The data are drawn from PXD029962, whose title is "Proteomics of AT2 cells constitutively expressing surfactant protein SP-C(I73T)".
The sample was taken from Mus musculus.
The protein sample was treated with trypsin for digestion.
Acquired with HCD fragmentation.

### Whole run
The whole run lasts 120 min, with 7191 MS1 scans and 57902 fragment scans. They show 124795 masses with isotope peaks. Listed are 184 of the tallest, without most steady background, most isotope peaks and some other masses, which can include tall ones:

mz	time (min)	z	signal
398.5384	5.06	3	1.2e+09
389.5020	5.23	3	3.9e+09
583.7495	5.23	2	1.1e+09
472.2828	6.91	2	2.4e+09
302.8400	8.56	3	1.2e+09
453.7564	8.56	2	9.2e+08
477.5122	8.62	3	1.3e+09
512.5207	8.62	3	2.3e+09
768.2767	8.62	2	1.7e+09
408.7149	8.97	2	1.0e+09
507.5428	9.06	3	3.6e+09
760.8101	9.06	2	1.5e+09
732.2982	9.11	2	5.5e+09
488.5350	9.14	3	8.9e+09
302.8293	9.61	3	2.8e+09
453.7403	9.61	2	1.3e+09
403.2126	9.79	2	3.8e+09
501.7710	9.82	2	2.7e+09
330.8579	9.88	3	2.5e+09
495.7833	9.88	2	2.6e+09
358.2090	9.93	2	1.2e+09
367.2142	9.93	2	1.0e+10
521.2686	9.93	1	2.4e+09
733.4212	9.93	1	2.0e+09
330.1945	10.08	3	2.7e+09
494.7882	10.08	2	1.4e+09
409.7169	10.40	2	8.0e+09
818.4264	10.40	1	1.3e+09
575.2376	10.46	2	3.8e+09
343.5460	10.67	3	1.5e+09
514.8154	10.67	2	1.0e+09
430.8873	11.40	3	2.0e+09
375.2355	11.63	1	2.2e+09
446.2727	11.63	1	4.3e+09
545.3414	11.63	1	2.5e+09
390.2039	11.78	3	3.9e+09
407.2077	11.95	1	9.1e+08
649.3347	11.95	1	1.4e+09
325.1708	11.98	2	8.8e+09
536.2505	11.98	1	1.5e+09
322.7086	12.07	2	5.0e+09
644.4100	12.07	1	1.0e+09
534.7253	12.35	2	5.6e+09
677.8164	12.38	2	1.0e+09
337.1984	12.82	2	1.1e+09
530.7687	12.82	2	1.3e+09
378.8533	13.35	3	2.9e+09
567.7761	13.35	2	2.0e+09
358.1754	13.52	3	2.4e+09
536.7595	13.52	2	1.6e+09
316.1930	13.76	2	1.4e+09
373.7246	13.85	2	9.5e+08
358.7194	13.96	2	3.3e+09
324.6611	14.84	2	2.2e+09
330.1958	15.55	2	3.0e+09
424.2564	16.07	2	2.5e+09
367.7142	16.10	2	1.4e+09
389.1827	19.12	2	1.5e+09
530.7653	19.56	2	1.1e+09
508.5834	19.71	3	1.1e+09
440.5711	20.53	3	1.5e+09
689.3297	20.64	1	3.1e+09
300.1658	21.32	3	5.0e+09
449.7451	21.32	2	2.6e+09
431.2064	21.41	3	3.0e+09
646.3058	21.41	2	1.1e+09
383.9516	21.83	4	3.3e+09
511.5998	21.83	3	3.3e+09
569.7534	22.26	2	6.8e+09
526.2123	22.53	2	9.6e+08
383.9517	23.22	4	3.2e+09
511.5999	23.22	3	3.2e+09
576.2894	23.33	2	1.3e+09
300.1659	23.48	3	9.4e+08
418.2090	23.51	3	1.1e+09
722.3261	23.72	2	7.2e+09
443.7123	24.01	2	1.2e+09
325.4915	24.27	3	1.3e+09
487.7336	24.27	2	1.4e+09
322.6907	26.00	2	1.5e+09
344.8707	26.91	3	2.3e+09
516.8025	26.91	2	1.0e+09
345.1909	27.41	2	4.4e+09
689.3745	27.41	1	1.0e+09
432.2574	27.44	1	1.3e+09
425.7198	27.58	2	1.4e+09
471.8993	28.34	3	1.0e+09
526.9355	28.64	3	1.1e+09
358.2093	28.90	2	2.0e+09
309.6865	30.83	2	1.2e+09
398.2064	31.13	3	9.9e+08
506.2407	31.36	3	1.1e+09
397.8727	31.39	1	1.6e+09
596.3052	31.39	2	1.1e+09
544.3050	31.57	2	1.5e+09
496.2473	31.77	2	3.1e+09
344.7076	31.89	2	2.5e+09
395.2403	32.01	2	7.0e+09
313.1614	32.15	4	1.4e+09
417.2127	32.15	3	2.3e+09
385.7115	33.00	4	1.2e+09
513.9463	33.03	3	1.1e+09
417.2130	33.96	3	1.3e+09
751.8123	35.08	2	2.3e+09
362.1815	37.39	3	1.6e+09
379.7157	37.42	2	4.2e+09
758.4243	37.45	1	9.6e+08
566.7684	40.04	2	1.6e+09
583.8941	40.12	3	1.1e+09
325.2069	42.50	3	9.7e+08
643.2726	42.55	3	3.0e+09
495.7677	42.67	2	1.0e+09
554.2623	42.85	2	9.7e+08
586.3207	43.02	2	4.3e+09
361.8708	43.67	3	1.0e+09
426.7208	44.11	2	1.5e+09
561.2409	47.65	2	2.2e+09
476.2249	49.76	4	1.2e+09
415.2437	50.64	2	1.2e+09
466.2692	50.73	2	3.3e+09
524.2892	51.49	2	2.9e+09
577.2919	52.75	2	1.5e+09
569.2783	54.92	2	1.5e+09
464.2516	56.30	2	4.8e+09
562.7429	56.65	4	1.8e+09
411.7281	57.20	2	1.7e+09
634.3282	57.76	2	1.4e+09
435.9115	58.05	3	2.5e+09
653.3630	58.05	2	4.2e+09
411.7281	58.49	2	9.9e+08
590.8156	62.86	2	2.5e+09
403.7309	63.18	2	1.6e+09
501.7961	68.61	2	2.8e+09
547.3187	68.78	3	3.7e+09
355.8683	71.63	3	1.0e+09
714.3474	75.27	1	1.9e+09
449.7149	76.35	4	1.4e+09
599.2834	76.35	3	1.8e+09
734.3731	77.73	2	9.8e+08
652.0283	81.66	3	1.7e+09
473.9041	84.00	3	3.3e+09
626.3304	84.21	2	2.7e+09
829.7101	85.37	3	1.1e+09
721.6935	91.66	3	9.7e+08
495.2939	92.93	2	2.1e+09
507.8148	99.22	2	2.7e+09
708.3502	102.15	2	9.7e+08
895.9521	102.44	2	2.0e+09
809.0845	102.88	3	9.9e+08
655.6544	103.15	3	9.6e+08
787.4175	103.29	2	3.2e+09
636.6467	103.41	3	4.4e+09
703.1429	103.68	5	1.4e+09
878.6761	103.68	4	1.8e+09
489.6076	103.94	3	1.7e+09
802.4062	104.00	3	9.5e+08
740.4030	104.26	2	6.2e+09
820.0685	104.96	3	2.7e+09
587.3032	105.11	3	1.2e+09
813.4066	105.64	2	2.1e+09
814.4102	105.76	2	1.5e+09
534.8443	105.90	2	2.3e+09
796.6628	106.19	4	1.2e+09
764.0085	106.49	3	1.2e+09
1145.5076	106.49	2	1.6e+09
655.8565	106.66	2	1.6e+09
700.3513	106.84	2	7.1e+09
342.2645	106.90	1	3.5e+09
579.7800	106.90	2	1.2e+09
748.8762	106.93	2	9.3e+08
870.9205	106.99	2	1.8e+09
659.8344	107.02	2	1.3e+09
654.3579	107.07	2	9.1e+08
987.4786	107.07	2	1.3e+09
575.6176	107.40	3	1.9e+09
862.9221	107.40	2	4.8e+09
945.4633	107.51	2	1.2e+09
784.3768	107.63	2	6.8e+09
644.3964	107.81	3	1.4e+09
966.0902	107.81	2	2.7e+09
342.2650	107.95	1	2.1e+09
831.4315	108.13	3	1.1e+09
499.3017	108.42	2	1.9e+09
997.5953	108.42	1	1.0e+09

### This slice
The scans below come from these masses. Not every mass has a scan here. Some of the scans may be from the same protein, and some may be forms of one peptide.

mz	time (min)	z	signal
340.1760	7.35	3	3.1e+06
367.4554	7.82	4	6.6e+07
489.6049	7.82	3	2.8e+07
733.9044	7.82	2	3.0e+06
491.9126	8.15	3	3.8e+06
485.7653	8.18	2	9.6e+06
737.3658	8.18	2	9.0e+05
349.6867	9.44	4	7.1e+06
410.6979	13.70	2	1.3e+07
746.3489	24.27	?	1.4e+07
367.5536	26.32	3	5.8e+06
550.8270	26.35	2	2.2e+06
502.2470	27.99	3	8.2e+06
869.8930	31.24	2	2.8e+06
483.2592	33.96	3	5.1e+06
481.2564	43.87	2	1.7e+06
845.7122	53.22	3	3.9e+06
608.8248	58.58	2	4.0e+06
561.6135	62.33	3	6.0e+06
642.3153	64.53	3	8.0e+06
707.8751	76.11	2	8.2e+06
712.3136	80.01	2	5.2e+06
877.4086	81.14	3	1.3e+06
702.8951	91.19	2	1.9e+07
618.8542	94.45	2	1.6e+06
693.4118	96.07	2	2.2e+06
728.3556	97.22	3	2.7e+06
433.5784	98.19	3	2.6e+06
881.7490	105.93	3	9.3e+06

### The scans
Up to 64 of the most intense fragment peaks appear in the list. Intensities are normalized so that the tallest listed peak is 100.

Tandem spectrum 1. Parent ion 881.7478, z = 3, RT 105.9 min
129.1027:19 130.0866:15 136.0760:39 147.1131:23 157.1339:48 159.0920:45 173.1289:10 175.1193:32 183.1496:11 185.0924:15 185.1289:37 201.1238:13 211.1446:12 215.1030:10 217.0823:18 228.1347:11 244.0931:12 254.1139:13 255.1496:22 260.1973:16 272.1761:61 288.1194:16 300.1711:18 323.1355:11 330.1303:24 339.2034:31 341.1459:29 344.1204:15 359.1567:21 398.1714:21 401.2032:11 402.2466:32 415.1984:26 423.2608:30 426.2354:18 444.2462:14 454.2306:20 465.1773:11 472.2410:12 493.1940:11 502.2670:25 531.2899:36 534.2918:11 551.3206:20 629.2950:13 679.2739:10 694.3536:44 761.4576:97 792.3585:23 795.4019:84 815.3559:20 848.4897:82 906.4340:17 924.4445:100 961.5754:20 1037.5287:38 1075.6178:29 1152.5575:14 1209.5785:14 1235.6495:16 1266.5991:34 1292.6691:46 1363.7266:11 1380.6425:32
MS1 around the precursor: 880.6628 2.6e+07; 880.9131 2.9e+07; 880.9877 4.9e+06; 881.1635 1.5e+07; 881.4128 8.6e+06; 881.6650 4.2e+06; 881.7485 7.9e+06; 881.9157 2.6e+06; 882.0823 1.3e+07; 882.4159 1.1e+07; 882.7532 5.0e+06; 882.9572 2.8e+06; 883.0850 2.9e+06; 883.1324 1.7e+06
Marked peaks: 924.44 -> y7; 795.40 -> y6; 272.18 -> a2; 159.09 -> immonium W; 694.35 -> y5; 136.08 -> immonium Y; 1037.53 -> y8; 531.29 -> y4; 1266.60 -> y11; 402.25 -> y3; 175.12 -> y1; 1380.64 -> y12; 415.20 -> b3; 330.13 -> internal DVD; 792.36 -> b6; 359.16 -> internal PSSS; 300.17 -> b2; 906.43 -> y7-H2O; 344.12 -> internal NGGD; 185.09 -> internal PS; 1209.58 -> y10; 1152.56 -> y9; 201.12 -> internal SI; 629.30 -> b5; 472.24 -> internal PSSSI; 244.09 -> internal EN; 493.19 -> internal DVDY; 228.13 -> internal IN; 173.13 -> internal SI-CO; 215.10 -> internal DV
Best match: WIDVDYPSSSINGGDIETYENIR
ID confidence: firm, 99%
Also possible: none in contention
From: Mucin-2 (Muc5b, E9Q5I3)

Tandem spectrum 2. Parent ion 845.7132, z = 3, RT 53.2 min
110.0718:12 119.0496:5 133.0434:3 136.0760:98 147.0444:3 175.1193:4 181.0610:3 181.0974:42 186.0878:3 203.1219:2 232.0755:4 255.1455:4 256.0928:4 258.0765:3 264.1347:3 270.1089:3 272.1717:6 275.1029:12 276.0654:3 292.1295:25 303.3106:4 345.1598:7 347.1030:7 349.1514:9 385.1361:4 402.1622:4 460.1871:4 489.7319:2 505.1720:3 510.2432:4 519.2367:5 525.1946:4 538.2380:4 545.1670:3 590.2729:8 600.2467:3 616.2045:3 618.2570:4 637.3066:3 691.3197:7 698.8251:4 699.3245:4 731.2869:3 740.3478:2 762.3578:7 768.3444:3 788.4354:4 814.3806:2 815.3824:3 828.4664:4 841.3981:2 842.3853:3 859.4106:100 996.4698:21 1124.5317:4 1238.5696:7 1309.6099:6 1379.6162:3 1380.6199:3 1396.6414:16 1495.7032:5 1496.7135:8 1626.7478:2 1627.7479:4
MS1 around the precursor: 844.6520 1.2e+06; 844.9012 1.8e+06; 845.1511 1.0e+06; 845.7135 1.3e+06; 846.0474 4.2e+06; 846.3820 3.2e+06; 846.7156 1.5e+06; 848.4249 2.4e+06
Marked peaks: 859.41 -> y8; 136.08 -> immonium Y; 292.13 -> b2; 996.47 -> y9; 1396.64 -> y13; 275.10 -> b2-NH3; 110.07 -> immonium H; 349.15 -> b3; 590.27 -> y5; 1496.71 -> y14 13C; 762.36 -> y7; 1238.57 -> y11; 691.32 -> y6; 347.10 -> internal DC(cam)A; 345.16 -> internal C(cam)AL; 1309.61 -> y12; 272.17 -> y2; 1495.70 -> y14; 519.24 -> y4; 1124.53 -> y10; 232.08 -> internal C(cam)A; 402.16 -> internal QGTD; 175.12 -> y1; 460.19 -> internal DC(cam)AL; 699.32 -> y13++ 13C; 698.83 -> y13++; 255.15 -> y2-NH3; 1627.75 -> y15 13C; 186.09 -> internal QG; 842.39 -> y8-NH3; 1380.62 -> y13-NH3 13C; 1379.62 -> y13-NH3; 276.07 -> internal DC(cam); 264.13 -> a2; 133.04 -> immonium C(cam); 841.40 -> y8-H2O; 489.73 -> y9-H2O++; 1626.75 -> y15
Best match: YQGTDC(cam)ALMVSANQHPATAC(cam)SPR
ID confidence: firm, 99%
Also possible: none in contention
From: a variant or close relative of 5-oxoprolinase (Oplah, Q8K010)

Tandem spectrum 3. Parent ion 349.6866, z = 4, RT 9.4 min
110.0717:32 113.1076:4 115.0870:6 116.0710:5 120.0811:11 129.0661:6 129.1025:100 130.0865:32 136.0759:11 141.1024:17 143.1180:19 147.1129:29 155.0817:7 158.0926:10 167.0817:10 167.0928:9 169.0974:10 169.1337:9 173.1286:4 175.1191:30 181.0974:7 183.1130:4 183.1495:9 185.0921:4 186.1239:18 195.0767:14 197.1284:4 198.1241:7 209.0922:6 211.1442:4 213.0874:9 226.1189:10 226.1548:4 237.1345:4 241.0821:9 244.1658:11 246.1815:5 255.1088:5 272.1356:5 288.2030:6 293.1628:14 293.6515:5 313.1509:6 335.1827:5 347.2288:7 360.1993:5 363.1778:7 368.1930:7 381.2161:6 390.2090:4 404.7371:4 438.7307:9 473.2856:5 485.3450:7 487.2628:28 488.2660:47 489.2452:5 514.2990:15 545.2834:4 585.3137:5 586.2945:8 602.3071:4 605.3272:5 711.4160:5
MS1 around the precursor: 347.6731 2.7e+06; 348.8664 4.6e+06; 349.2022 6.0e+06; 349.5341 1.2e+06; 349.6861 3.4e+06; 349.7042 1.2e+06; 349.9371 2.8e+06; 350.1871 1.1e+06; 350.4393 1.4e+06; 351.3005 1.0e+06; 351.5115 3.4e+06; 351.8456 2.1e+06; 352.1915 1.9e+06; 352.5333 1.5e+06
Marked peaks: -
Best match: unassigned

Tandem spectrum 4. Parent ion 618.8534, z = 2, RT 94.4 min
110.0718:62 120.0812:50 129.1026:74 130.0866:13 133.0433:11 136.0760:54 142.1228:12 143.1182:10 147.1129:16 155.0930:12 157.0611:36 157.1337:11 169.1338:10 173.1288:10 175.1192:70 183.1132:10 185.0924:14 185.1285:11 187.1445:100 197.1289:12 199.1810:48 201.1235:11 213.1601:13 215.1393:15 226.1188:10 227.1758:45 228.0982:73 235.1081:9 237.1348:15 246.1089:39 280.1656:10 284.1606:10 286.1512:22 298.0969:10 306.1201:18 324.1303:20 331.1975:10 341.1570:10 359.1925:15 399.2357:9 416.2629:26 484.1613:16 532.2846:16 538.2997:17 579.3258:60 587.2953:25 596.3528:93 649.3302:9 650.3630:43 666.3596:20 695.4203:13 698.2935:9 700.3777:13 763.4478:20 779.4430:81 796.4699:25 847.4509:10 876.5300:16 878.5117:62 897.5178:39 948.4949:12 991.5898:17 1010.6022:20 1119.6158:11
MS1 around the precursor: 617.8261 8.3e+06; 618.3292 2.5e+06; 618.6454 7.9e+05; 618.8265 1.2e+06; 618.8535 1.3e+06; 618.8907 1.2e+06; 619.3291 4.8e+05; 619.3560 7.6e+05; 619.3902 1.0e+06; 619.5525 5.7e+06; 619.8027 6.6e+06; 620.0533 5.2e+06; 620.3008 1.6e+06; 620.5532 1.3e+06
Marked peaks: 779.44 -> y6; 228.10 -> b3-H2O; 175.12 -> y1; 878.51 -> y7; 136.08 -> immonium Y; 246.11 -> b3; 157.06 -> b2-H2O; 666.36 -> y5; 538.30 -> y4; 991.59 -> y8; 359.19 -> b4; 331.20 -> a4; 649.33 -> y5-NH3
Best match: SSALVIQSYIR
ID confidence: firm, 99%
Also possible: none in contention
From: Unconventional myosin-Ib (Myo1b, P46735)
Apparently also in the isolation window: TIADHC(cam)PDSAC(cam)KQDLLAYLQR, charge 4, m/z 619.55; its peaks: 215.14 -> b2; 416.26 -> y3; 579.33 -> y4; 650.36 -> y5; 698.29 -> b6; 763.45 -> y6; 876.53 -> y7; 1119.62 -> y9

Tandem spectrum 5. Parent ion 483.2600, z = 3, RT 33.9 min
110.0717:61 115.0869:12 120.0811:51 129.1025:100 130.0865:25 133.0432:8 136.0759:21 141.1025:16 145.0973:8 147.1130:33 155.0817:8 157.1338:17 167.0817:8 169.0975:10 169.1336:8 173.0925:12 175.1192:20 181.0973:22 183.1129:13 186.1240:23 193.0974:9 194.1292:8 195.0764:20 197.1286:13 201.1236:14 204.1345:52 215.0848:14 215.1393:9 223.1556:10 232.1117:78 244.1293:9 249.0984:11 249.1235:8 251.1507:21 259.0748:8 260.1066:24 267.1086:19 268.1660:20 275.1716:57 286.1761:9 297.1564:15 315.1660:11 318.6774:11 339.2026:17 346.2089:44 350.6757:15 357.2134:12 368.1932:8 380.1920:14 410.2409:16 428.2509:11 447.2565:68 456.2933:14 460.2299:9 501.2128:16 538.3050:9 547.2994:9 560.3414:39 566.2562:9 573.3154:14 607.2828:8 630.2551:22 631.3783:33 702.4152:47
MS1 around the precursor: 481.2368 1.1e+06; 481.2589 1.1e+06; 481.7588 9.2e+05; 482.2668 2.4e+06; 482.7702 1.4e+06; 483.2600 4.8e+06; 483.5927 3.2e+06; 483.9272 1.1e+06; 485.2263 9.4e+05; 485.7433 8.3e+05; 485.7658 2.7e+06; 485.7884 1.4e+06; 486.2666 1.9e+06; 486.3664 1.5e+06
Marked peaks: 129.10 -> y1-H2O; 447.26 -> y5; 275.17 -> y3; 204.13 -> y2; 702.42 -> y8; 346.21 -> y4; 560.34 -> y6; 631.38 -> y7; 147.11 -> y1; 130.09 -> y1-NH3; 186.12 -> y2-H2O; 630.26 -> b5-NH3; 268.17 -> internal ALT-H2O; 501.21 -> b4-NH3; 357.21 -> internal AALT; 244.13 -> internal TAA; 286.18 -> internal ALT; 259.07 -> b2-NH3
Best match: QM(ox)KNEVAALTAAGK
ID confidence: firm, 99%
Also possible: none in contention
From: ATP synthase F(1) complex subunit gamma, mitochondrial (Atp5f1c, Q91VR2)

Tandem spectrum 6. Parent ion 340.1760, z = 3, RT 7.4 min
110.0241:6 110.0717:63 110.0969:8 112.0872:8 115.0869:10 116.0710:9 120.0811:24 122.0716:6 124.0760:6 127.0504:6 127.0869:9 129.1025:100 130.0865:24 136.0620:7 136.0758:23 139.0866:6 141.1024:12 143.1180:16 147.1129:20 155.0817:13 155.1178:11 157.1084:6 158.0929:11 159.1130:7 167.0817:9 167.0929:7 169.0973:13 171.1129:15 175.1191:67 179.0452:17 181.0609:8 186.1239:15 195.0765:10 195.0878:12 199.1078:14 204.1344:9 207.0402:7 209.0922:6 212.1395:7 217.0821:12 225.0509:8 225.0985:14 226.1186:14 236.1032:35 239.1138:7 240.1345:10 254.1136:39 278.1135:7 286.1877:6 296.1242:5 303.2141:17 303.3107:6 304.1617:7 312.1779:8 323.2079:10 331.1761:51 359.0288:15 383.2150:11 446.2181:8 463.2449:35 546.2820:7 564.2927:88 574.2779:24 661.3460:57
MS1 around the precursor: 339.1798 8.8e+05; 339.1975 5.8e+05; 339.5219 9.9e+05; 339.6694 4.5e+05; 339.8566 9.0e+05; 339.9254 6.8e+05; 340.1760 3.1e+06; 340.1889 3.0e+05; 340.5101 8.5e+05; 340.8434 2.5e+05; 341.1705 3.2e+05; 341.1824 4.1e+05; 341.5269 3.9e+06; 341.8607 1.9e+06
Marked peaks: 564.29 -> y4; 175.12 -> y1; 661.35 -> y5; 331.18 -> y5++; 463.24 -> y3; 303.21 -> y2; 158.09 -> y1-NH3; 446.22 -> y3-NH3; 112.09 -> immonium R-NH3; 546.28 -> y4-H2O; 286.19 -> y2-NH3; 157.11 -> y1-H2O
Best match: NGSVPTC(cam)KR
ID confidence: firm, 99%
Also possible: none in contention
From: Unconventional myosin-Ib (Myo1b, P46735)

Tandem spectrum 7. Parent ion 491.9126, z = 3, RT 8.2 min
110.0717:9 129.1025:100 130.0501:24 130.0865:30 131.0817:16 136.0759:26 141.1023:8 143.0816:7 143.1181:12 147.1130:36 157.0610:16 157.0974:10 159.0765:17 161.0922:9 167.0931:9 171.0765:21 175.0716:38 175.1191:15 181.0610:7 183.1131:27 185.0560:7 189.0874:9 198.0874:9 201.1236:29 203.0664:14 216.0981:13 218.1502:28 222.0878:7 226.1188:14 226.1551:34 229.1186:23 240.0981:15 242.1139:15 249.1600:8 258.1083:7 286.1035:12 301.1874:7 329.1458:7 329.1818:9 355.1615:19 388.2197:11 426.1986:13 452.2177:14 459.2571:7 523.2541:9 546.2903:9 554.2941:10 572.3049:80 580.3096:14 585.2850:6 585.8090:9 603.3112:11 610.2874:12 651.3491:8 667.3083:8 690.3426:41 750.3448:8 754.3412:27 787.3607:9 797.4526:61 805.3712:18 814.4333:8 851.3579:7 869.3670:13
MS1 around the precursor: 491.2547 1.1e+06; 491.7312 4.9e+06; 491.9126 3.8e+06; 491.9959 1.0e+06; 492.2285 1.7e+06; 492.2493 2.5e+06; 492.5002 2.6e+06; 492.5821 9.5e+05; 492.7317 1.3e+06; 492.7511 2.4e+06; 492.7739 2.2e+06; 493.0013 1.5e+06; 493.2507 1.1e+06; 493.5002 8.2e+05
Marked peaks: 129.10 -> y1-H2O; 572.30 -> y5; 797.45 -> y7; 175.07 -> a2; 147.11 -> y1; 130.09 -> y1-NH3; 201.12 -> y2-NH3; 218.15 -> y2; 355.16 -> internal PQE; 203.07 -> b2; 580.31 -> internal PKPQE; 426.20 -> internal PQEA; 286.10 -> b3-H2O; 554.29 -> y5-H2O; 585.81 -> y11++; 329.18 -> y3-H2O; 651.35 -> internal PKPQEA; 329.15 -> internal QEA; 185.06 -> b2-H2O
Best match: DSTSASQPKPQEAK
ID confidence: good, 90%
Also possible: none in contention
From: Coiled-coil domain containing 187 (Ccdc187, A0A2I3BPI0)

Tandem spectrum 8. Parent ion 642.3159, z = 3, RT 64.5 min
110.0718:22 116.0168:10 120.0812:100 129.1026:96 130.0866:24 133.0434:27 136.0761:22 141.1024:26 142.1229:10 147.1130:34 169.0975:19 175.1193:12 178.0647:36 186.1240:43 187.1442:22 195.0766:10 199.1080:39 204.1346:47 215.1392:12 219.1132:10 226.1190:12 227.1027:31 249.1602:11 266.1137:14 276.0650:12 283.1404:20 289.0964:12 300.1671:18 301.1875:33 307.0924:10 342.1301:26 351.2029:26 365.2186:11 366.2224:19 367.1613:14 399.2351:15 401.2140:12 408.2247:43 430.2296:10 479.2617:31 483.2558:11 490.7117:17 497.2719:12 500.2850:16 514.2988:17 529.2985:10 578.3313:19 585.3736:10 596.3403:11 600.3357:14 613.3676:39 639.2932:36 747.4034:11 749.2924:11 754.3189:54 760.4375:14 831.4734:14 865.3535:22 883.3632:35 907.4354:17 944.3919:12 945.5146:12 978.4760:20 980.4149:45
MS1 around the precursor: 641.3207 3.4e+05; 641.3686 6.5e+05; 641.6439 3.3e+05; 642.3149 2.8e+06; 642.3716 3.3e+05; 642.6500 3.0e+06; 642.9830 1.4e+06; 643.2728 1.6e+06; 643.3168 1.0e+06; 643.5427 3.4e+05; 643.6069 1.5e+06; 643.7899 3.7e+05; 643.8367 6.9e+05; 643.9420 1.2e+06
Marked peaks: 120.08 -> immonium F; 129.10 -> y1-H2O; 754.32 -> y7; 204.13 -> y2; 980.41 -> y9; 186.12 -> y2-H2O; 408.22 -> y4; 199.11 -> internal PE-CO; 613.37 -> b5; 639.29 -> y6; 883.36 -> y8; 147.11 -> y1; 301.19 -> a3; 227.10 -> internal PE; 479.26 -> y5; 133.04 -> immonium C(cam); 342.13 -> internal PED; 351.20 -> y3; 130.09 -> y1-NH3; 187.14 -> a2; 865.35 -> y8-H2O; 283.14 -> internal ANP; 300.17 -> internal NK(cam); 514.30 -> b4; 490.71 -> y9++; 500.29 -> internal TNK(cam)V; 399.24 -> internal NK(cam)V; 831.47 -> b7; 760.44 -> b6; 945.51 -> b8; 215.14 -> b2; 289.10 -> internal C(cam)AG; 497.27 -> b4-NH3; 401.21 -> internal TNK(cam); 276.07 -> internal DC(cam); 596.34 -> b5-NH3; 219.11 -> internal FA; 585.37 -> a5
Best match: ITNK(cam)VFANPEDC(cam)AGFGK
ID confidence: tentative, 60%
Also possible: (cam)-ITNKVFANPEDC(cam)AGFGK - speculative, 10%; something unlisted - speculative, 30%
From: Microsomal glutathione S-transferase 1 (Mgst1, Q91VS7), if the peptide is right

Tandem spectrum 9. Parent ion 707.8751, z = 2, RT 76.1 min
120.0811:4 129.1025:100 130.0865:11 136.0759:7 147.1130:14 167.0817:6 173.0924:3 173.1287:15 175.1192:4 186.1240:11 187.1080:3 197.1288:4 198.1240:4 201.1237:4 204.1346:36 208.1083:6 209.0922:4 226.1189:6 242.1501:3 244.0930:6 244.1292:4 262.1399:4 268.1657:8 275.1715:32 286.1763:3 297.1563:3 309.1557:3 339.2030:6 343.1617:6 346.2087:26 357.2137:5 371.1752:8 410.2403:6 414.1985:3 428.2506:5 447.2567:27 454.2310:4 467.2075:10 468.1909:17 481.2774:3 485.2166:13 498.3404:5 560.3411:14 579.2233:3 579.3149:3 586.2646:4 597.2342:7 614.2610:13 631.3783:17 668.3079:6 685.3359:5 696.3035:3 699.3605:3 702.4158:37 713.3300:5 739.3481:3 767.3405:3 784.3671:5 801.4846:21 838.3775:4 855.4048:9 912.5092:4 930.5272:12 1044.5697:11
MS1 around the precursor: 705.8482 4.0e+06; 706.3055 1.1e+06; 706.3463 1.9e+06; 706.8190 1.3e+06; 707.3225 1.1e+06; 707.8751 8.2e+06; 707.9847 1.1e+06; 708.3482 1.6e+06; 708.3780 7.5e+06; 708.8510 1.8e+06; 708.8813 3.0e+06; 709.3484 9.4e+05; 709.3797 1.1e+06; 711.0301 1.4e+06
Against scan 5, this peptide measures about 33.02 Da lighter. The peaks in common include scan 5's y1, y2, y3, y4, y5, y6, y7 and y8.
Marked peaks: 129.10 -> y1-H2O; 702.42 -> y8; 204.13 -> y2; 275.17 -> y3; 447.26 -> y5; 346.21 -> y4; 801.48 -> y9; 631.38 -> y7; 468.19 -> b4-NH3; 560.34 -> y6; 147.11 -> y1; 485.22 -> b4; 614.26 -> b5; 930.53 -> y10; 130.09 -> y1-NH3; 1044.57 -> y11; 186.12 -> y2-H2O; 467.21 -> b4-H2O; 855.40 -> b8; 371.18 -> b3; 268.17 -> internal ALT-H2O; 597.23 -> b5-NH3; 244.09 -> internal NE; 226.12 -> internal TAA-H2O; 343.16 -> internal NEV; 713.33 -> b6; 357.21 -> internal AALT; 685.34 -> a6; 784.37 -> b7; 838.38 -> b8-NH3; 586.26 -> a5; 912.51 -> y10-H2O; 244.13 -> internal TAA; 696.30 -> b6-NH3; 414.20 -> internal NEVA; 286.18 -> internal ALT; 242.15 -> internal VAA; 699.36 -> precursor-NH3++; 187.11 -> y2-NH3; 767.34 -> b7-NH3; 173.09 -> internal TA
Best match: (pyro)-QMKNEVAALTAAGK
ID confidence: firm, 99%
Also possible: none in contention
From: ATP synthase F(1) complex subunit gamma, mitochondrial (Atp5f1c, Q91VR2)

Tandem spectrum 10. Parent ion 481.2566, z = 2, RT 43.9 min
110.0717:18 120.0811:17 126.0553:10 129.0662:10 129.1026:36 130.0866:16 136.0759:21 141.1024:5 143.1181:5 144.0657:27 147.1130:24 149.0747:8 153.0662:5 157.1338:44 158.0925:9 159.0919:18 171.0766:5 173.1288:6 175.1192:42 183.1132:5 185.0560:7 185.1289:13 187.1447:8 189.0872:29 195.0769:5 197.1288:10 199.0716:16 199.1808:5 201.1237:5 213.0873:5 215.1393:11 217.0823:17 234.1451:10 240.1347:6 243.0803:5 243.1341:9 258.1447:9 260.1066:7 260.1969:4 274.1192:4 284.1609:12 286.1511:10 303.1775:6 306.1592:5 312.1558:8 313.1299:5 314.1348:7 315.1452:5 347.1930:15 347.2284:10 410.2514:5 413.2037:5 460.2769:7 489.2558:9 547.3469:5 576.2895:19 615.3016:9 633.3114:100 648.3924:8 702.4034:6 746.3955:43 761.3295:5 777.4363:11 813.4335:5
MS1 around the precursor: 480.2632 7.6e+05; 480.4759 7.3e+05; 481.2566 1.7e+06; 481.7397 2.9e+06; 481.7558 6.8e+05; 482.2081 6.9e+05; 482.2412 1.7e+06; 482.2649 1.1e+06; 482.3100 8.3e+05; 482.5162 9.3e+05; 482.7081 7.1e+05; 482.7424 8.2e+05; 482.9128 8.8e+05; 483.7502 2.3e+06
Marked peaks: 129.10 -> y1-H2O; 147.11 -> y1; 130.09 -> y1-NH3; 347.19 -> y3; 258.14 -> y2-H2O; 460.28 -> y4; 260.11 -> b2; 702.40 -> y6; 813.43 -> y7-NH3; 243.08 -> b2-NH3
Best match: MQELLAEK
ID confidence: good, 90%
Also possible: none in contention
From: Pleckstrin homology domain-containing family D member 1 (Plekhd1, B2RPU2)

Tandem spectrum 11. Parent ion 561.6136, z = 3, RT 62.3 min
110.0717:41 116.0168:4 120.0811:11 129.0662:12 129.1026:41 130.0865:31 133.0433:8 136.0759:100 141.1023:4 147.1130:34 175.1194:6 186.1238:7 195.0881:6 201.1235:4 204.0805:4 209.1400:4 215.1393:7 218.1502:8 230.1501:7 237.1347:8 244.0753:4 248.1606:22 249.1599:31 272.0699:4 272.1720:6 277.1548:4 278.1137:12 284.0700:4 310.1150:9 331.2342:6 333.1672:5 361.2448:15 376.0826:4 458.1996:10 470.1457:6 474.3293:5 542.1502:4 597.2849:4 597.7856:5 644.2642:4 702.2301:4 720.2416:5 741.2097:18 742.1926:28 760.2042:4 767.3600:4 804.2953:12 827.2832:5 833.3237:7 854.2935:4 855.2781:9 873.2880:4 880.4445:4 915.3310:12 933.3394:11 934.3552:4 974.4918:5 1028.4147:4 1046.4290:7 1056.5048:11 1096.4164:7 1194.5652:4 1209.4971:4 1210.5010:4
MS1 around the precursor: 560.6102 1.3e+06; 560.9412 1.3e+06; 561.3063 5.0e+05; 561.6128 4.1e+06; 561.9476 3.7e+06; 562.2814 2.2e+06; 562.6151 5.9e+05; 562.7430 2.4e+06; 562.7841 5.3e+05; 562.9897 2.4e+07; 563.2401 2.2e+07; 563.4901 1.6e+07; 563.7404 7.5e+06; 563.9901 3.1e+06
Marked peaks: 136.08 -> immonium Y; 129.10 -> y1-H2O; 110.07 -> immonium H; 147.11 -> y1; 130.09 -> y1-NH3; 249.16 -> a2; 248.16 -> y2; 361.24 -> y3; 278.11 -> internal YN; 1056.50 -> y9; 310.12 -> internal HGD; 133.04 -> immonium C(cam); 237.13 -> internal VH; 230.15 -> y2-H2O; 1046.43 -> b9; 215.14 -> internal LT; 195.09 -> internal HG; 470.15 -> internal HGDC(cam); 474.33 -> y4; 597.79 -> y10++ 13C; 1210.50 -> b10 13C; 277.15 -> b2; 1209.50 -> b10; 597.28 -> y10++; 209.14 -> internal VH-CO
Best match: LYNVHGDC(cam)SYILTK
ID confidence: firm, 99%
Also possible: none in contention
From: Mucin-2 (Muc5b, E9Q5I3)

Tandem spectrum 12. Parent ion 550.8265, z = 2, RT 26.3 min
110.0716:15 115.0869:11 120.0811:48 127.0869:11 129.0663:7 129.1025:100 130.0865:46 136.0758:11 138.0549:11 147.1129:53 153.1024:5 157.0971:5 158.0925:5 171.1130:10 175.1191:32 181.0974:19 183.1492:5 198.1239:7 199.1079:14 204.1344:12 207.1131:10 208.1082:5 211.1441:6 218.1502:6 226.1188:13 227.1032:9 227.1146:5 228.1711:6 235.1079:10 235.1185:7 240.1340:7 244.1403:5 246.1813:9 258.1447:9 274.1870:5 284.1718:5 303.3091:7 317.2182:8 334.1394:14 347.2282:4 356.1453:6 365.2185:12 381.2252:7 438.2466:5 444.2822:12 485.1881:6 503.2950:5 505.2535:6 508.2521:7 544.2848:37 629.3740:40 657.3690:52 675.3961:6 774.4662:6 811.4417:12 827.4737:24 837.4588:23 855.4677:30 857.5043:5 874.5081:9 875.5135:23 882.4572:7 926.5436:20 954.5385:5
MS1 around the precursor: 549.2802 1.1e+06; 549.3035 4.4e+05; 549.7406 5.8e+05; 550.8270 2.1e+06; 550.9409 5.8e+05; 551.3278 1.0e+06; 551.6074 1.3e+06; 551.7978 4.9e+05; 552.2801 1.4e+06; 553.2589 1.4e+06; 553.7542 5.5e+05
Marked peaks: 129.10 -> y1-H2O; 147.11 -> y1; 657.37 -> b6; 130.09 -> y1-NH3; 629.37 -> a6; 544.28 -> b5; 855.47 -> b8; 827.47 -> a8; 837.46 -> b8-H2O; 926.54 -> a9; 444.28 -> y4; 246.18 -> y2; 228.17 -> y2-H2O; 227.11 -> b2-NH3; 857.50 -> y8; 954.54 -> b9; 244.14 -> b2; 347.23 -> y3
Best match: SRVSNLPTVK
ID confidence: firm, 99%
Also possible: none in contention
From: Glutathione S-transferase A3 (Gsta3, P30115)

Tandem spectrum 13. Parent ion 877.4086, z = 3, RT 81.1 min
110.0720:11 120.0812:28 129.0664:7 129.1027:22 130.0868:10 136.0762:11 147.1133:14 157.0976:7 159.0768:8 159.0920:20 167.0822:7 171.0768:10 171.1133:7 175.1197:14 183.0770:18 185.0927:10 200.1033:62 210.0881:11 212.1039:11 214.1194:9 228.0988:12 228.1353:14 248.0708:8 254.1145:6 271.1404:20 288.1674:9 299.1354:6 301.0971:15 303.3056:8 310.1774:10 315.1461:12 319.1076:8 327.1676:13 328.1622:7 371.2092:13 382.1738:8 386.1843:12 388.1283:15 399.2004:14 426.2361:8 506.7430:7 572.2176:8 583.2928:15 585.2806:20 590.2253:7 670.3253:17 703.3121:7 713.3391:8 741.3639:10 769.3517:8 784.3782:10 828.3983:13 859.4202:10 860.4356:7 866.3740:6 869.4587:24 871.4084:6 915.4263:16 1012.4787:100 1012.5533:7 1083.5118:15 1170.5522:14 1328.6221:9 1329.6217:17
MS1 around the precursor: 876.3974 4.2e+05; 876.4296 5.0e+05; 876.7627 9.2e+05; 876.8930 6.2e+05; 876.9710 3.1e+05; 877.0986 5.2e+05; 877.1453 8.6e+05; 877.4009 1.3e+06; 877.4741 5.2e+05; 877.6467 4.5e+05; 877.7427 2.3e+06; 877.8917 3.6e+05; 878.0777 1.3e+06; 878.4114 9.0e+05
Marked peaks: 1012.48 -> y9; 200.10 -> b2; 129.10 -> y1-H2O; 159.09 -> immonium W; 271.14 -> b3; 585.28 -> b5; 183.08 -> b2-NH3; 670.33 -> y5; 915.43 -> y8; 583.29 -> y4; 1083.51 -> y10; 301.10 -> internal ASC(cam)-H2O; 1170.55 -> y11; 399.20 -> b4; 147.11 -> y1; 828.40 -> y7; 386.18 -> internal AQW; 315.15 -> internal QW; 136.08 -> immonium Y; 310.18 -> y2; 130.09 -> y1-NH3; 741.36 -> y6; 784.38 -> b7; 185.09 -> internal PS; 1328.62 -> y13; 159.08 -> internal AS; 713.34 -> b6; 382.17 -> b4-NH3; 248.07 -> internal SC(cam); 319.11 -> internal ASC(cam); 167.08 -> internal PS-H2O; 328.16 -> internal QAQ; 157.10 -> internal PS-CO; 171.11 -> internal LG; 590.23 -> internal PSSASC(cam); 506.74 -> y9++; 254.11 -> b3-NH3; 871.41 -> b8
Best match: AQAQWQASC(cam)ASLGTSAPSSASC(cam)LYK
ID confidence: firm, 99%
Also possible: none in contention
From: Coiled-coil domain containing 187 (Ccdc187, A0A2I3BPI0)

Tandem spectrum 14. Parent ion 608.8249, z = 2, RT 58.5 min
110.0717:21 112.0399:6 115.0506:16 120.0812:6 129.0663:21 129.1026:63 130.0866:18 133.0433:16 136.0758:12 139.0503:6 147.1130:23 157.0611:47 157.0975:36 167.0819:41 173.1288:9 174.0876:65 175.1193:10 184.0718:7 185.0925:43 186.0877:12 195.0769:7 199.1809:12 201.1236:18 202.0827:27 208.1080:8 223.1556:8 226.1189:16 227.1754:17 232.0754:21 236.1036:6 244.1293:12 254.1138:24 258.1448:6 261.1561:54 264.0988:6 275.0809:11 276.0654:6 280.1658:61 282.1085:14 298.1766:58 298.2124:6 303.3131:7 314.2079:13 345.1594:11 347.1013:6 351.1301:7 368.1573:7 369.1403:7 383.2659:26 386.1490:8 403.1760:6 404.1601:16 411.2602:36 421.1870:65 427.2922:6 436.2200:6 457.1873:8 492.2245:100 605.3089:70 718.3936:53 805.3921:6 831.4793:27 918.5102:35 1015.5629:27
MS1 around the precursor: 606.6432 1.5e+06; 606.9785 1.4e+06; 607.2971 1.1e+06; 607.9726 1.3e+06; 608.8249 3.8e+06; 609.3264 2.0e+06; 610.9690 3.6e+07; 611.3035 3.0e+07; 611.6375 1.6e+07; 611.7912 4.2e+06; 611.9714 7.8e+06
Marked peaks: 492.22 -> y4; 605.31 -> y5; 421.19 -> y3; 174.09 -> a2; 129.10 -> y1-H2O; 280.17 -> internal PSL-H2O; 298.18 -> internal PSL; 261.16 -> y2; 718.39 -> y6; 185.09 -> internal SP; 167.08 -> internal SP-H2O; 157.10 -> internal SP-CO; 411.26 -> internal PSLL; 918.51 -> y8; 202.08 -> b2; 831.48 -> y7; 1015.56 -> y9; 147.11 -> y1; 232.08 -> internal AC(cam); 130.09 -> y1-NH3; 201.12 -> internal SL; 227.18 -> internal LL; 404.16 -> y3-NH3; 133.04 -> immonium C(cam); 282.11 -> b3-NH3; 314.21 -> internal SLL; 199.18 -> internal LL-CO; 244.13 -> y2-NH3; 275.08 -> internal C(cam)N; 345.16 -> internal IAC(cam); 173.13 -> internal SL-CO; 184.07 -> b2-H2O; 368.16 -> b4-H2O; 369.14 -> b4-NH3; 403.18 -> y3-H2O; 427.29 -> internal SLLI; 298.21 -> internal LIA
Best match: NSPSLLIAC(cam)NK
ID confidence: firm, 99%
Also possible: none in contention
From: Signal recognition particle receptor subunit beta (Srprb, P47758)

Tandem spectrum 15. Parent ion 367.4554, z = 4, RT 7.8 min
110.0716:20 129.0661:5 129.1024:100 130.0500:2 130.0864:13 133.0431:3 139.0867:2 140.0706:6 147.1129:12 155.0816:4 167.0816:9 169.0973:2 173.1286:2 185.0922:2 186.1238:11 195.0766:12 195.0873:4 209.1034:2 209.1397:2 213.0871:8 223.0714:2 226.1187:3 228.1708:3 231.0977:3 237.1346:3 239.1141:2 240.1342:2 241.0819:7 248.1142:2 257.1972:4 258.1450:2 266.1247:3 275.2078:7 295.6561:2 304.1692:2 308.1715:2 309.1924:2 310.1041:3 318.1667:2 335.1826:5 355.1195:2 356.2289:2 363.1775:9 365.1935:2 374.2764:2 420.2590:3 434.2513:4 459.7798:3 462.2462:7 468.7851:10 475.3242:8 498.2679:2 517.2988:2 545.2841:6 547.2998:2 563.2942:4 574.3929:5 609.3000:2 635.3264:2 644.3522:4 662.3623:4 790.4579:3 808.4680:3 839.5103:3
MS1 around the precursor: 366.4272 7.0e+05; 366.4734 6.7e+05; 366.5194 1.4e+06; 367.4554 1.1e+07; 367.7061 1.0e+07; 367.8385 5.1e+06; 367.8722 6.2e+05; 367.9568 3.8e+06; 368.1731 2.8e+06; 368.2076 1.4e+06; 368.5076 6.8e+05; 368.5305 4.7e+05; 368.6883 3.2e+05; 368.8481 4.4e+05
Marked peaks: 129.10 -> y1-H2O; 110.07 -> immonium H; 130.09 -> y1-NH3; 147.11 -> y1; 468.79 -> y9++; 363.18 -> internal PGAH; 475.32 -> y4; 462.25 -> internal PGAHV; 241.08 -> b2-H2O; 275.21 -> y2; 574.39 -> y5; 563.29 -> internal PGAHVT; 257.20 -> y2-H2O; 226.12 -> internal PGA; 266.12 -> b5++; 839.51 -> y8; 231.10 -> a2; 420.26 -> y8++; 459.78 -> y9-H2O++; 374.28 -> y3; 365.19 -> internal GAHV; 308.17 -> internal AHV; 356.23 -> y6++
Best match: EESGKPGAHVTVKK
ID confidence: firm, 99%
Also possible: none in contention
From: Heterogeneous nuclear ribonucleoproteins A2/B1 (Hnrnpa2b1, O88569)

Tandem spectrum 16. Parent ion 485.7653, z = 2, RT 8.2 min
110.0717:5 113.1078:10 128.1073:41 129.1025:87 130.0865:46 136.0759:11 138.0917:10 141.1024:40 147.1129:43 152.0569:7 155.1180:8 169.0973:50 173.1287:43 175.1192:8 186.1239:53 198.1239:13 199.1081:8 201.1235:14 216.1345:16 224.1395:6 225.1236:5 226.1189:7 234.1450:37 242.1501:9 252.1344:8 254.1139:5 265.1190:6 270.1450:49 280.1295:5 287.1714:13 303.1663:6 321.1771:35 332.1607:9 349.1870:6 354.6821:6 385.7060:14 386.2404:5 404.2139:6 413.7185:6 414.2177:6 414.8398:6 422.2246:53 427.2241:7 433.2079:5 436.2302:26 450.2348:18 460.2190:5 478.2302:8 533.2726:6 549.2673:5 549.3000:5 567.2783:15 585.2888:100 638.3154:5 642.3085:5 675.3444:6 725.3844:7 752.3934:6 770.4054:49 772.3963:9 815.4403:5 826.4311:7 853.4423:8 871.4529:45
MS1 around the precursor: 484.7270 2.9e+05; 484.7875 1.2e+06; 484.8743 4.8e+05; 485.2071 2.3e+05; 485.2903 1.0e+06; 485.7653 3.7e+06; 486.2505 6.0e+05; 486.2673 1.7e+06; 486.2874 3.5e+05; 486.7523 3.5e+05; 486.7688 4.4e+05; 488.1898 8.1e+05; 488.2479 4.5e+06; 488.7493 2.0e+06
Marked peaks: 585.29 -> y5; 129.10 -> y1-H2O; 422.22 -> y4; 130.09 -> y1-NH3; 871.45 -> y8; 147.11 -> y1; 234.15 -> y2; 321.18 -> y3; 436.23 -> y8++; 450.23 -> internal ASKY; 216.13 -> y2-H2O; 567.28 -> y5-H2O; 287.17 -> internal ASK; 136.08 -> immonium Y; 853.44 -> y8-H2O; 427.22 -> y8-H2O++; 303.17 -> y3-H2O; 404.21 -> y4-H2O; 386.24 -> b4; 549.30 -> b5
Best match: VASKYTSSK
ID confidence: tentative, 40%
Also possible: AVSKYTSSK - speculative, 35%; something unlisted - speculative, 25%

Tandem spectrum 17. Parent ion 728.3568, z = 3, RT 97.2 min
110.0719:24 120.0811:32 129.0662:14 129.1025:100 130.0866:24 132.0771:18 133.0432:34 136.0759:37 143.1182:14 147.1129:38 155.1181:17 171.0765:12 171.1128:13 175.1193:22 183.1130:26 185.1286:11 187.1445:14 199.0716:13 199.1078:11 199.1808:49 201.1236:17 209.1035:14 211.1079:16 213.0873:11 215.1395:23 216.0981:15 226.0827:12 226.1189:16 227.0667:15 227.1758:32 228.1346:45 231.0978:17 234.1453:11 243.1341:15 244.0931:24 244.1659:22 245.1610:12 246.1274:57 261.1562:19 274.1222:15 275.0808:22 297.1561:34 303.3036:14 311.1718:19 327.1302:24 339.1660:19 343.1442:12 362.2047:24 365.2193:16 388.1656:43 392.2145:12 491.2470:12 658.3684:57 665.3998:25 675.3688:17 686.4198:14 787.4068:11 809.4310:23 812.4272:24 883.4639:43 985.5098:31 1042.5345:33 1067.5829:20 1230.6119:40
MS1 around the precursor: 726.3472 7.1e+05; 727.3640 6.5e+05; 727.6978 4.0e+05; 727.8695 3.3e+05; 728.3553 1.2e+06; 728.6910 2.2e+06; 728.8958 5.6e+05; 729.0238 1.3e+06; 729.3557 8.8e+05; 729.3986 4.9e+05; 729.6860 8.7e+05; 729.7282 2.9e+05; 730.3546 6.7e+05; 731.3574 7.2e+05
Marked peaks: 129.10 -> y1-H2O; 246.13 -> y4++; 228.13 -> b2; 388.17 -> b3; 883.46 -> y8; 147.11 -> y1; 133.04 -> immonium C(cam); 362.20 -> y3; 812.43 -> y7; 130.09 -> y1-NH3; 244.09 -> internal EGG; 110.07 -> immonium H; 1067.58 -> y10; 261.16 -> y2; 675.37 -> y6; 211.11 -> b2-NH3; 226.08 -> internal EGG-H2O; 491.25 -> y4
Best match: LNC(cam)IEDEGGQAIAHALETNK
ID confidence: firm, 99%
Also possible: none in contention
From: Dynein regulatory complex subunit 5 (Tcte1, A6H639)

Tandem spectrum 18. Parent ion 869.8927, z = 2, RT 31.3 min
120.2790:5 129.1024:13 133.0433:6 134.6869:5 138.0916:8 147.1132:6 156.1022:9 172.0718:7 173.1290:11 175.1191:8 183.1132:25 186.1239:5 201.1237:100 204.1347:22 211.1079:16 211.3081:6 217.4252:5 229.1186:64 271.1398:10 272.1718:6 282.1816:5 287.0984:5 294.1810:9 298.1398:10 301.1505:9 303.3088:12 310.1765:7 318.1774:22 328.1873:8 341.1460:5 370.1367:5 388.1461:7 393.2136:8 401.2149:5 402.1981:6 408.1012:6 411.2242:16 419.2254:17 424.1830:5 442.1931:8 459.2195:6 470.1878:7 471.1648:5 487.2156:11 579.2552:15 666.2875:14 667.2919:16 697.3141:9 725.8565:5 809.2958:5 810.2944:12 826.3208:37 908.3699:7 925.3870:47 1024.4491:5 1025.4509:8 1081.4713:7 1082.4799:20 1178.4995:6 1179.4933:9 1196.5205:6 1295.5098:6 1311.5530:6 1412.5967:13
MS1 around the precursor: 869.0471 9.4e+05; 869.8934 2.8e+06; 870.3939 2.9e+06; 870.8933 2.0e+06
Marked peaks: 201.12 -> a2; 229.12 -> b2; 925.39 -> y8; 826.32 -> y7; 204.13 -> y2; 318.18 -> y3; 419.23 -> y4; 211.11 -> b2-H2O; 411.22 -> b4-H2O; 579.26 -> y5; 666.29 -> y6; 129.10 -> y1-H2O; 271.14 -> internal NGV; 697.31 -> b7-H2O; 1179.49 -> y11-NH3 13C; 301.15 -> y3-NH3; 328.19 -> b3; 388.15 -> internal TDNG; 1081.47 -> y10; 172.07 -> internal NG; 310.18 -> b3-H2O; 147.11 -> y1; 1178.50 -> y11-NH3; 408.10 -> internal C(cam)SC(cam); 402.20 -> y4-NH3; 133.04 -> immonium C(cam); 809.30 -> y7-NH3; 401.21 -> y4-H2O; 287.10 -> internal DNG; 1024.45 -> y9; 186.12 -> y2-H2O
Best match: EVVTDNGVVC(cam)SC(cam)TNGK
ID confidence: firm, 99%
Also possible: none in contention
From: Mucin-2 (Muc5b, E9Q5I3)

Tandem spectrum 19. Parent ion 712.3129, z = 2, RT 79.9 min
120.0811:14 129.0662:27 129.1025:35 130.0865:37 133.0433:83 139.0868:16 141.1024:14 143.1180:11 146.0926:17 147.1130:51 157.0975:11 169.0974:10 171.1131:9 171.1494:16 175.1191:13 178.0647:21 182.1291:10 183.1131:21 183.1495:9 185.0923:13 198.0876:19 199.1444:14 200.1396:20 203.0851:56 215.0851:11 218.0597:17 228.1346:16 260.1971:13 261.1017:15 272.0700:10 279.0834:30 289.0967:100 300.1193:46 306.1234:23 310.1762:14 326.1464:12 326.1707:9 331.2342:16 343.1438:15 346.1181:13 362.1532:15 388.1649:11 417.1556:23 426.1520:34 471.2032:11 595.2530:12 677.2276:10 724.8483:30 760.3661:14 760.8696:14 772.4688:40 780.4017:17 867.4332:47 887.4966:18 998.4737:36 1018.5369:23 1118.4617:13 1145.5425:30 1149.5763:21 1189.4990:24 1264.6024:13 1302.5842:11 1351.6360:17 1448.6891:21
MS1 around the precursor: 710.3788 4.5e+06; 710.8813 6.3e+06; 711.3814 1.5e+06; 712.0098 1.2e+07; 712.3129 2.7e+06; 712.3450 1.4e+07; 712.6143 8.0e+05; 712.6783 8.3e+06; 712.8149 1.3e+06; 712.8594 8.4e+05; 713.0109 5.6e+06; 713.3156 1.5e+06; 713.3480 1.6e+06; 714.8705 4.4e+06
Marked peaks: 867.43 -> y8; 998.47 -> y9; 426.15 -> b3; 279.08 -> b2; 1145.54 -> y10; 780.40 -> y7; 362.15 -> b3-CH4SO; 120.08 -> immonium F; 175.12 -> y1; 215.09 -> b2-CH4SO
Best match: M(ox)MFMSSATAFQR
ID confidence: tentative, 50%
Also possible: MM(ox)FMSSATAFQR - speculative, 35%
From: Microsomal glutathione S-transferase 1 (Mgst1, Q91VS7)
Apparently also in the isolation window: AGC(cam)QVVAPSDMMDGRVEAIK, charge 3, m/z 712.01; its peaks: 129.07 -> b2; 147.11 -> y1; 260.20 -> y2; 289.10 -> b3; 331.23 -> y3; 417.16 -> b4; 772.47 -> y7; 887.50 -> y8; 1018.54 -> y9; 1149.58 -> y10; 1264.60 -> y11; 1351.64 -> y12; 1448.69 -> y13

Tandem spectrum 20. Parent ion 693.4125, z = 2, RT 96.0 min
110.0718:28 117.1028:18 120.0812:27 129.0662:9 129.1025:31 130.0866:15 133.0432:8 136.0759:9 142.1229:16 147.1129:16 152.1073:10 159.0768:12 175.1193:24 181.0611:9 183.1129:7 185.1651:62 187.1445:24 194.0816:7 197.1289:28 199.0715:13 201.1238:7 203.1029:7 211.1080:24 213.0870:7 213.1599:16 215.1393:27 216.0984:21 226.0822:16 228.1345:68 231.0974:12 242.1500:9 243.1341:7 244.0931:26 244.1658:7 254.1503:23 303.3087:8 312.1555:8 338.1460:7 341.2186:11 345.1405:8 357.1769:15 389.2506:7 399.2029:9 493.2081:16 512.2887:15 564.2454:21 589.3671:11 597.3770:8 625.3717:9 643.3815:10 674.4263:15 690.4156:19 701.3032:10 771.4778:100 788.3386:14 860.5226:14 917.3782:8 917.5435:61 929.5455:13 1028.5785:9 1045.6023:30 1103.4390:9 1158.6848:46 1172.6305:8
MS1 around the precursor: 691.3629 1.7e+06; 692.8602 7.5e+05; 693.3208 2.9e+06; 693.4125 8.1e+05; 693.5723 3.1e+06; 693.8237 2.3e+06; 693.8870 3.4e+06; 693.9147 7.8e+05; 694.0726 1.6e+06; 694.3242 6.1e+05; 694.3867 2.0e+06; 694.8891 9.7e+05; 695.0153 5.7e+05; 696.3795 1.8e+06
Marked peaks: 228.13 -> b2; 917.54 -> y9; 1158.68 -> y11; 1045.60 -> y10; 175.12 -> y1; 211.11 -> b2-NH3; 690.42 -> y6; 860.52 -> y8; 589.37 -> y5; 341.22 -> b3; 1028.58 -> y10-NH3; 389.25 -> y3
Best match: VQLQGGITSITLR
ID confidence: firm, 99%
Also possible: none in contention
From: Cilia- and flagella-associated protein 52 (Cfap52, Q5F201)
Apparently also in the isolation window: LTGADGTPPGFLLK, charge 2, m/z 693.88; its peaks: 147.11 -> y1; 215.14 -> b2; 674.43 -> y6; 771.48 -> y7; 929.55 -> y9; 1172.63 -> y12

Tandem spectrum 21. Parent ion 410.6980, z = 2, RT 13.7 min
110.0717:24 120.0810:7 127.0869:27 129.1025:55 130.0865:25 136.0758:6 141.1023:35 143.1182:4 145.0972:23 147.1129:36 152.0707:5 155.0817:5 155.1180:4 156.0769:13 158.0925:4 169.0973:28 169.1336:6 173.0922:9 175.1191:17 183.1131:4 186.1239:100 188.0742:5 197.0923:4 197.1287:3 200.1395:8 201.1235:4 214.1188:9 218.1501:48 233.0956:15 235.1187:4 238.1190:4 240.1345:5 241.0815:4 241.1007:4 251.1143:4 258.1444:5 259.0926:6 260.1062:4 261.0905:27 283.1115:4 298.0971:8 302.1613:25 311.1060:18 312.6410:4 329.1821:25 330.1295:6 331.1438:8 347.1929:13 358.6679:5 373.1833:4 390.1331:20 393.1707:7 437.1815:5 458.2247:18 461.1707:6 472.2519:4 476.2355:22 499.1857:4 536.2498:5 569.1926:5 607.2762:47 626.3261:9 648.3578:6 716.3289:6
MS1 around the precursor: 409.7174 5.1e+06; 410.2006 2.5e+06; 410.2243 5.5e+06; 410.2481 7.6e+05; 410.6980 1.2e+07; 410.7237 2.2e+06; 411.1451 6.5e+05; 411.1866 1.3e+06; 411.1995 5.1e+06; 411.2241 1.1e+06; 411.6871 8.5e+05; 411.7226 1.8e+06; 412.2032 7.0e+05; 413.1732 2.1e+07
Marked peaks: 186.12 -> a2; 129.10 -> y1-H2O; 218.15 -> y2; 607.28 -> y5; 147.11 -> y1; 130.09 -> y1-NH3; 329.18 -> y3-H2O; 476.24 -> y4; 390.13 -> internal MEE; 458.22 -> y4-H2O; 347.19 -> y3; 214.12 -> b2; 200.14 -> y2-H2O; 330.13 -> internal EEA; 461.17 -> internal MEEA; 197.09 -> b2-NH3; 201.12 -> y2-NH3
Best match: NVMEEAK
ID confidence: firm, 99%
Also possible: none in contention
From: Coatomer subunit beta' (Copb2, O55029)

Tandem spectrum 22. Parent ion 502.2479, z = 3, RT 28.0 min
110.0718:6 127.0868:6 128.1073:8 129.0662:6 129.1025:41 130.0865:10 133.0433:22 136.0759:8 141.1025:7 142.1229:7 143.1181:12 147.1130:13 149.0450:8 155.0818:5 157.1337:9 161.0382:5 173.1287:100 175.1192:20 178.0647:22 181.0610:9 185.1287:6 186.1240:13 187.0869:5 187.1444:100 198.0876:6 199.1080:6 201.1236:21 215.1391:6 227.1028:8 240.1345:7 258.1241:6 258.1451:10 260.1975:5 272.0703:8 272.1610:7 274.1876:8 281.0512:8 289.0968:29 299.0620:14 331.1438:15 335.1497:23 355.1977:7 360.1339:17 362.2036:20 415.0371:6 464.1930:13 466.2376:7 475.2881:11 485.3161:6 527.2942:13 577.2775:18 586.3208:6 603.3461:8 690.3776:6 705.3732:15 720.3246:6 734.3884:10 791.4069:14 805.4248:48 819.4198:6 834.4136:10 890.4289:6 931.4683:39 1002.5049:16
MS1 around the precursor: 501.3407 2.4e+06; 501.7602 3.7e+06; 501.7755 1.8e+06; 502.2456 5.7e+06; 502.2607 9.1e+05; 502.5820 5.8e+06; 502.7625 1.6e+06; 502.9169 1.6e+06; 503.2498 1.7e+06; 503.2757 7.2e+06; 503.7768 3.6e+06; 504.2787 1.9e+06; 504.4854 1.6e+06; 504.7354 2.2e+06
Marked peaks: 187.14 -> a2; 931.47 -> y7; 335.15 -> y2; 133.04 -> immonium C(cam); 175.12 -> y1; 577.28 -> y4; 360.13 -> internal C(cam)QA; 1002.50 -> y8; 705.37 -> y5; 464.19 -> y3; 834.41 -> y6; 355.20 -> internal PEK; 466.24 -> y7++; 215.14 -> b2
Best match: TLC(cam)QAPEKIEC(cam)R
ID confidence: firm, 99%
Also possible: none in contention
From: Mucin-2 (Muc5b, E9Q5I3)

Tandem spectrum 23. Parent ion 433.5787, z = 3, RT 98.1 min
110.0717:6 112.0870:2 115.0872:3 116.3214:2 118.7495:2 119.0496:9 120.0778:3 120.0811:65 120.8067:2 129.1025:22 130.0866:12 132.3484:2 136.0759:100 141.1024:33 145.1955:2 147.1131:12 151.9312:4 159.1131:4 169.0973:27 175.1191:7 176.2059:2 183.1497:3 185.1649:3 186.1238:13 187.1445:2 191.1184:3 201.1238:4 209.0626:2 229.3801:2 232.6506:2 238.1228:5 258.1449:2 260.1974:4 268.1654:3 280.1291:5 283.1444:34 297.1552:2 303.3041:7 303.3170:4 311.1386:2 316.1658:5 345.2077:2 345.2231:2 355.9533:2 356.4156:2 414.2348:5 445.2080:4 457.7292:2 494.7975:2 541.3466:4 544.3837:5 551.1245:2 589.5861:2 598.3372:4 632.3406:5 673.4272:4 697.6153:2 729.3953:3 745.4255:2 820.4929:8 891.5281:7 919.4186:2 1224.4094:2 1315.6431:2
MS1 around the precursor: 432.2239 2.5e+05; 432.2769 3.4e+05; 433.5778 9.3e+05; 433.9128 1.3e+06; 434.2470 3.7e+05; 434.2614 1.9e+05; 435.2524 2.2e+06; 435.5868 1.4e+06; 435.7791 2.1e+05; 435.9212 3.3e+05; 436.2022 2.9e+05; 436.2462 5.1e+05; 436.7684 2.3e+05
Marked peaks: 136.08 -> immonium Y; 120.08 -> immonium F; 283.14 -> a2; 141.10 -> internal PA-CO; 169.10 -> internal PA; 129.10 -> y1-H2O; 147.11 -> y1; 130.09 -> y1-NH3; 820.49 -> y6; 891.53 -> y7; 414.23 -> internal EK(cam)V; 544.38 -> y4; 316.17 -> internal FPA; 260.20 -> y2; 445.21 -> internal PAFE; 673.43 -> y5; 729.40 -> internal PAFEK(cam)V; 494.80 -> y8++; 311.14 -> b2
Best match: YFPAFEK(cam)VLK
ID confidence: fair, 75%
Also possible: something unlisted - speculative, 25%
From: Glutathione S-transferase A3 (Gsta3, P30115), if the peptide is right

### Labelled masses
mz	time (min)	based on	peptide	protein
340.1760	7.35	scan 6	NGSVPTC(cam)KR	Myo1b
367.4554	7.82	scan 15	EESGKPGAHVTVKK	Hnrnpa2b1
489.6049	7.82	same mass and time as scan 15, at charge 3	EESGKPGAHVTVKK	Hnrnpa2b1
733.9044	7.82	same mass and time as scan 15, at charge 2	EESGKPGAHVTVKK	Hnrnpa2b1
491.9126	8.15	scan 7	DSTSASQPKPQEAK	Ccdc187
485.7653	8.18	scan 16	VASKYTSSK (only a guess)	-
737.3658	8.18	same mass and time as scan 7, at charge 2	DSTSASQPKPQEAK	Ccdc187
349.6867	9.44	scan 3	unknown	-
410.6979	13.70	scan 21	NVMEEAK	Copb2
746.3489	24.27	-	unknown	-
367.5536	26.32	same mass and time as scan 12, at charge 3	SRVSNLPTVK	Gsta3
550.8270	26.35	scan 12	SRVSNLPTVK	Gsta3
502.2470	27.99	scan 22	TLC(cam)QAPEKIEC(cam)R	Muc5b
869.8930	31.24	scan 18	EVVTDNGVVC(cam)SC(cam)TNGK	Muc5b
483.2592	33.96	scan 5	QM(ox)KNEVAALTAAGK	Atp5f1c
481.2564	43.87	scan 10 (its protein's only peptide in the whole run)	MQELLAEK	Plekhd1 (rests on one peptide)
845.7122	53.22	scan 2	YQGTDC(cam)ALMVSANQHPATAC(cam)SPR	a variant or close relative of Oplah
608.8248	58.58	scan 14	NSPSLLIAC(cam)NK	Srprb
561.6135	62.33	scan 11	LYNVHGDC(cam)SYILTK	Muc5b
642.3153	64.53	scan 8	ITNK(cam)VFANPEDC(cam)AGFGK (uncertain)	Mgst1, if the peptide is right
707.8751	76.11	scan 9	(pyro)-QMKNEVAALTAAGK	Atp5f1c
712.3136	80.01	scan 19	M(ox)MFMSSATAFQR (site uncertain)	Mgst1
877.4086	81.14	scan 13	AQAQWQASC(cam)ASLGTSAPSSASC(cam)LYK	Ccdc187
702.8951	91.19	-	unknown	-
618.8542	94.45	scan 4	SSALVIQSYIR	Myo1b
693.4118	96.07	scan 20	VQLQGGITSITLR	Cfap52
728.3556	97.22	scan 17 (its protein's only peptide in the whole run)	LNC(cam)IEDEGGQAIAHALETNK	Tcte1 (rests on one peptide)
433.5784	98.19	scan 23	YFPAFEK(cam)VLK (uncertain)	Gsta3, if the peptide is right
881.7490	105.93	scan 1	WIDVDYPSSSINGGDIETYENIR	Muc5b

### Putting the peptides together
- Scans 1, 11, 18 and 22: 4 peptides of Mucin-2 (Muc5b, E9Q5I3). These scans cover residues 444-457, 769-784, 1578-1600 and 3655-3666 of its 4800 residues.
- Scans 4 and 6: 2 peptides of Unconventional myosin-Ib (Myo1b, P46735). These scans cover residues 752-762 and 1088-1096 of its 1107 residues.
- Scans 7 and 13: 2 peptides of Coiled-coil domain containing 187 (Ccdc187, A0A2I3BPI0). These scans cover residues 170-194 and 1402-1415 of its 2202 residues.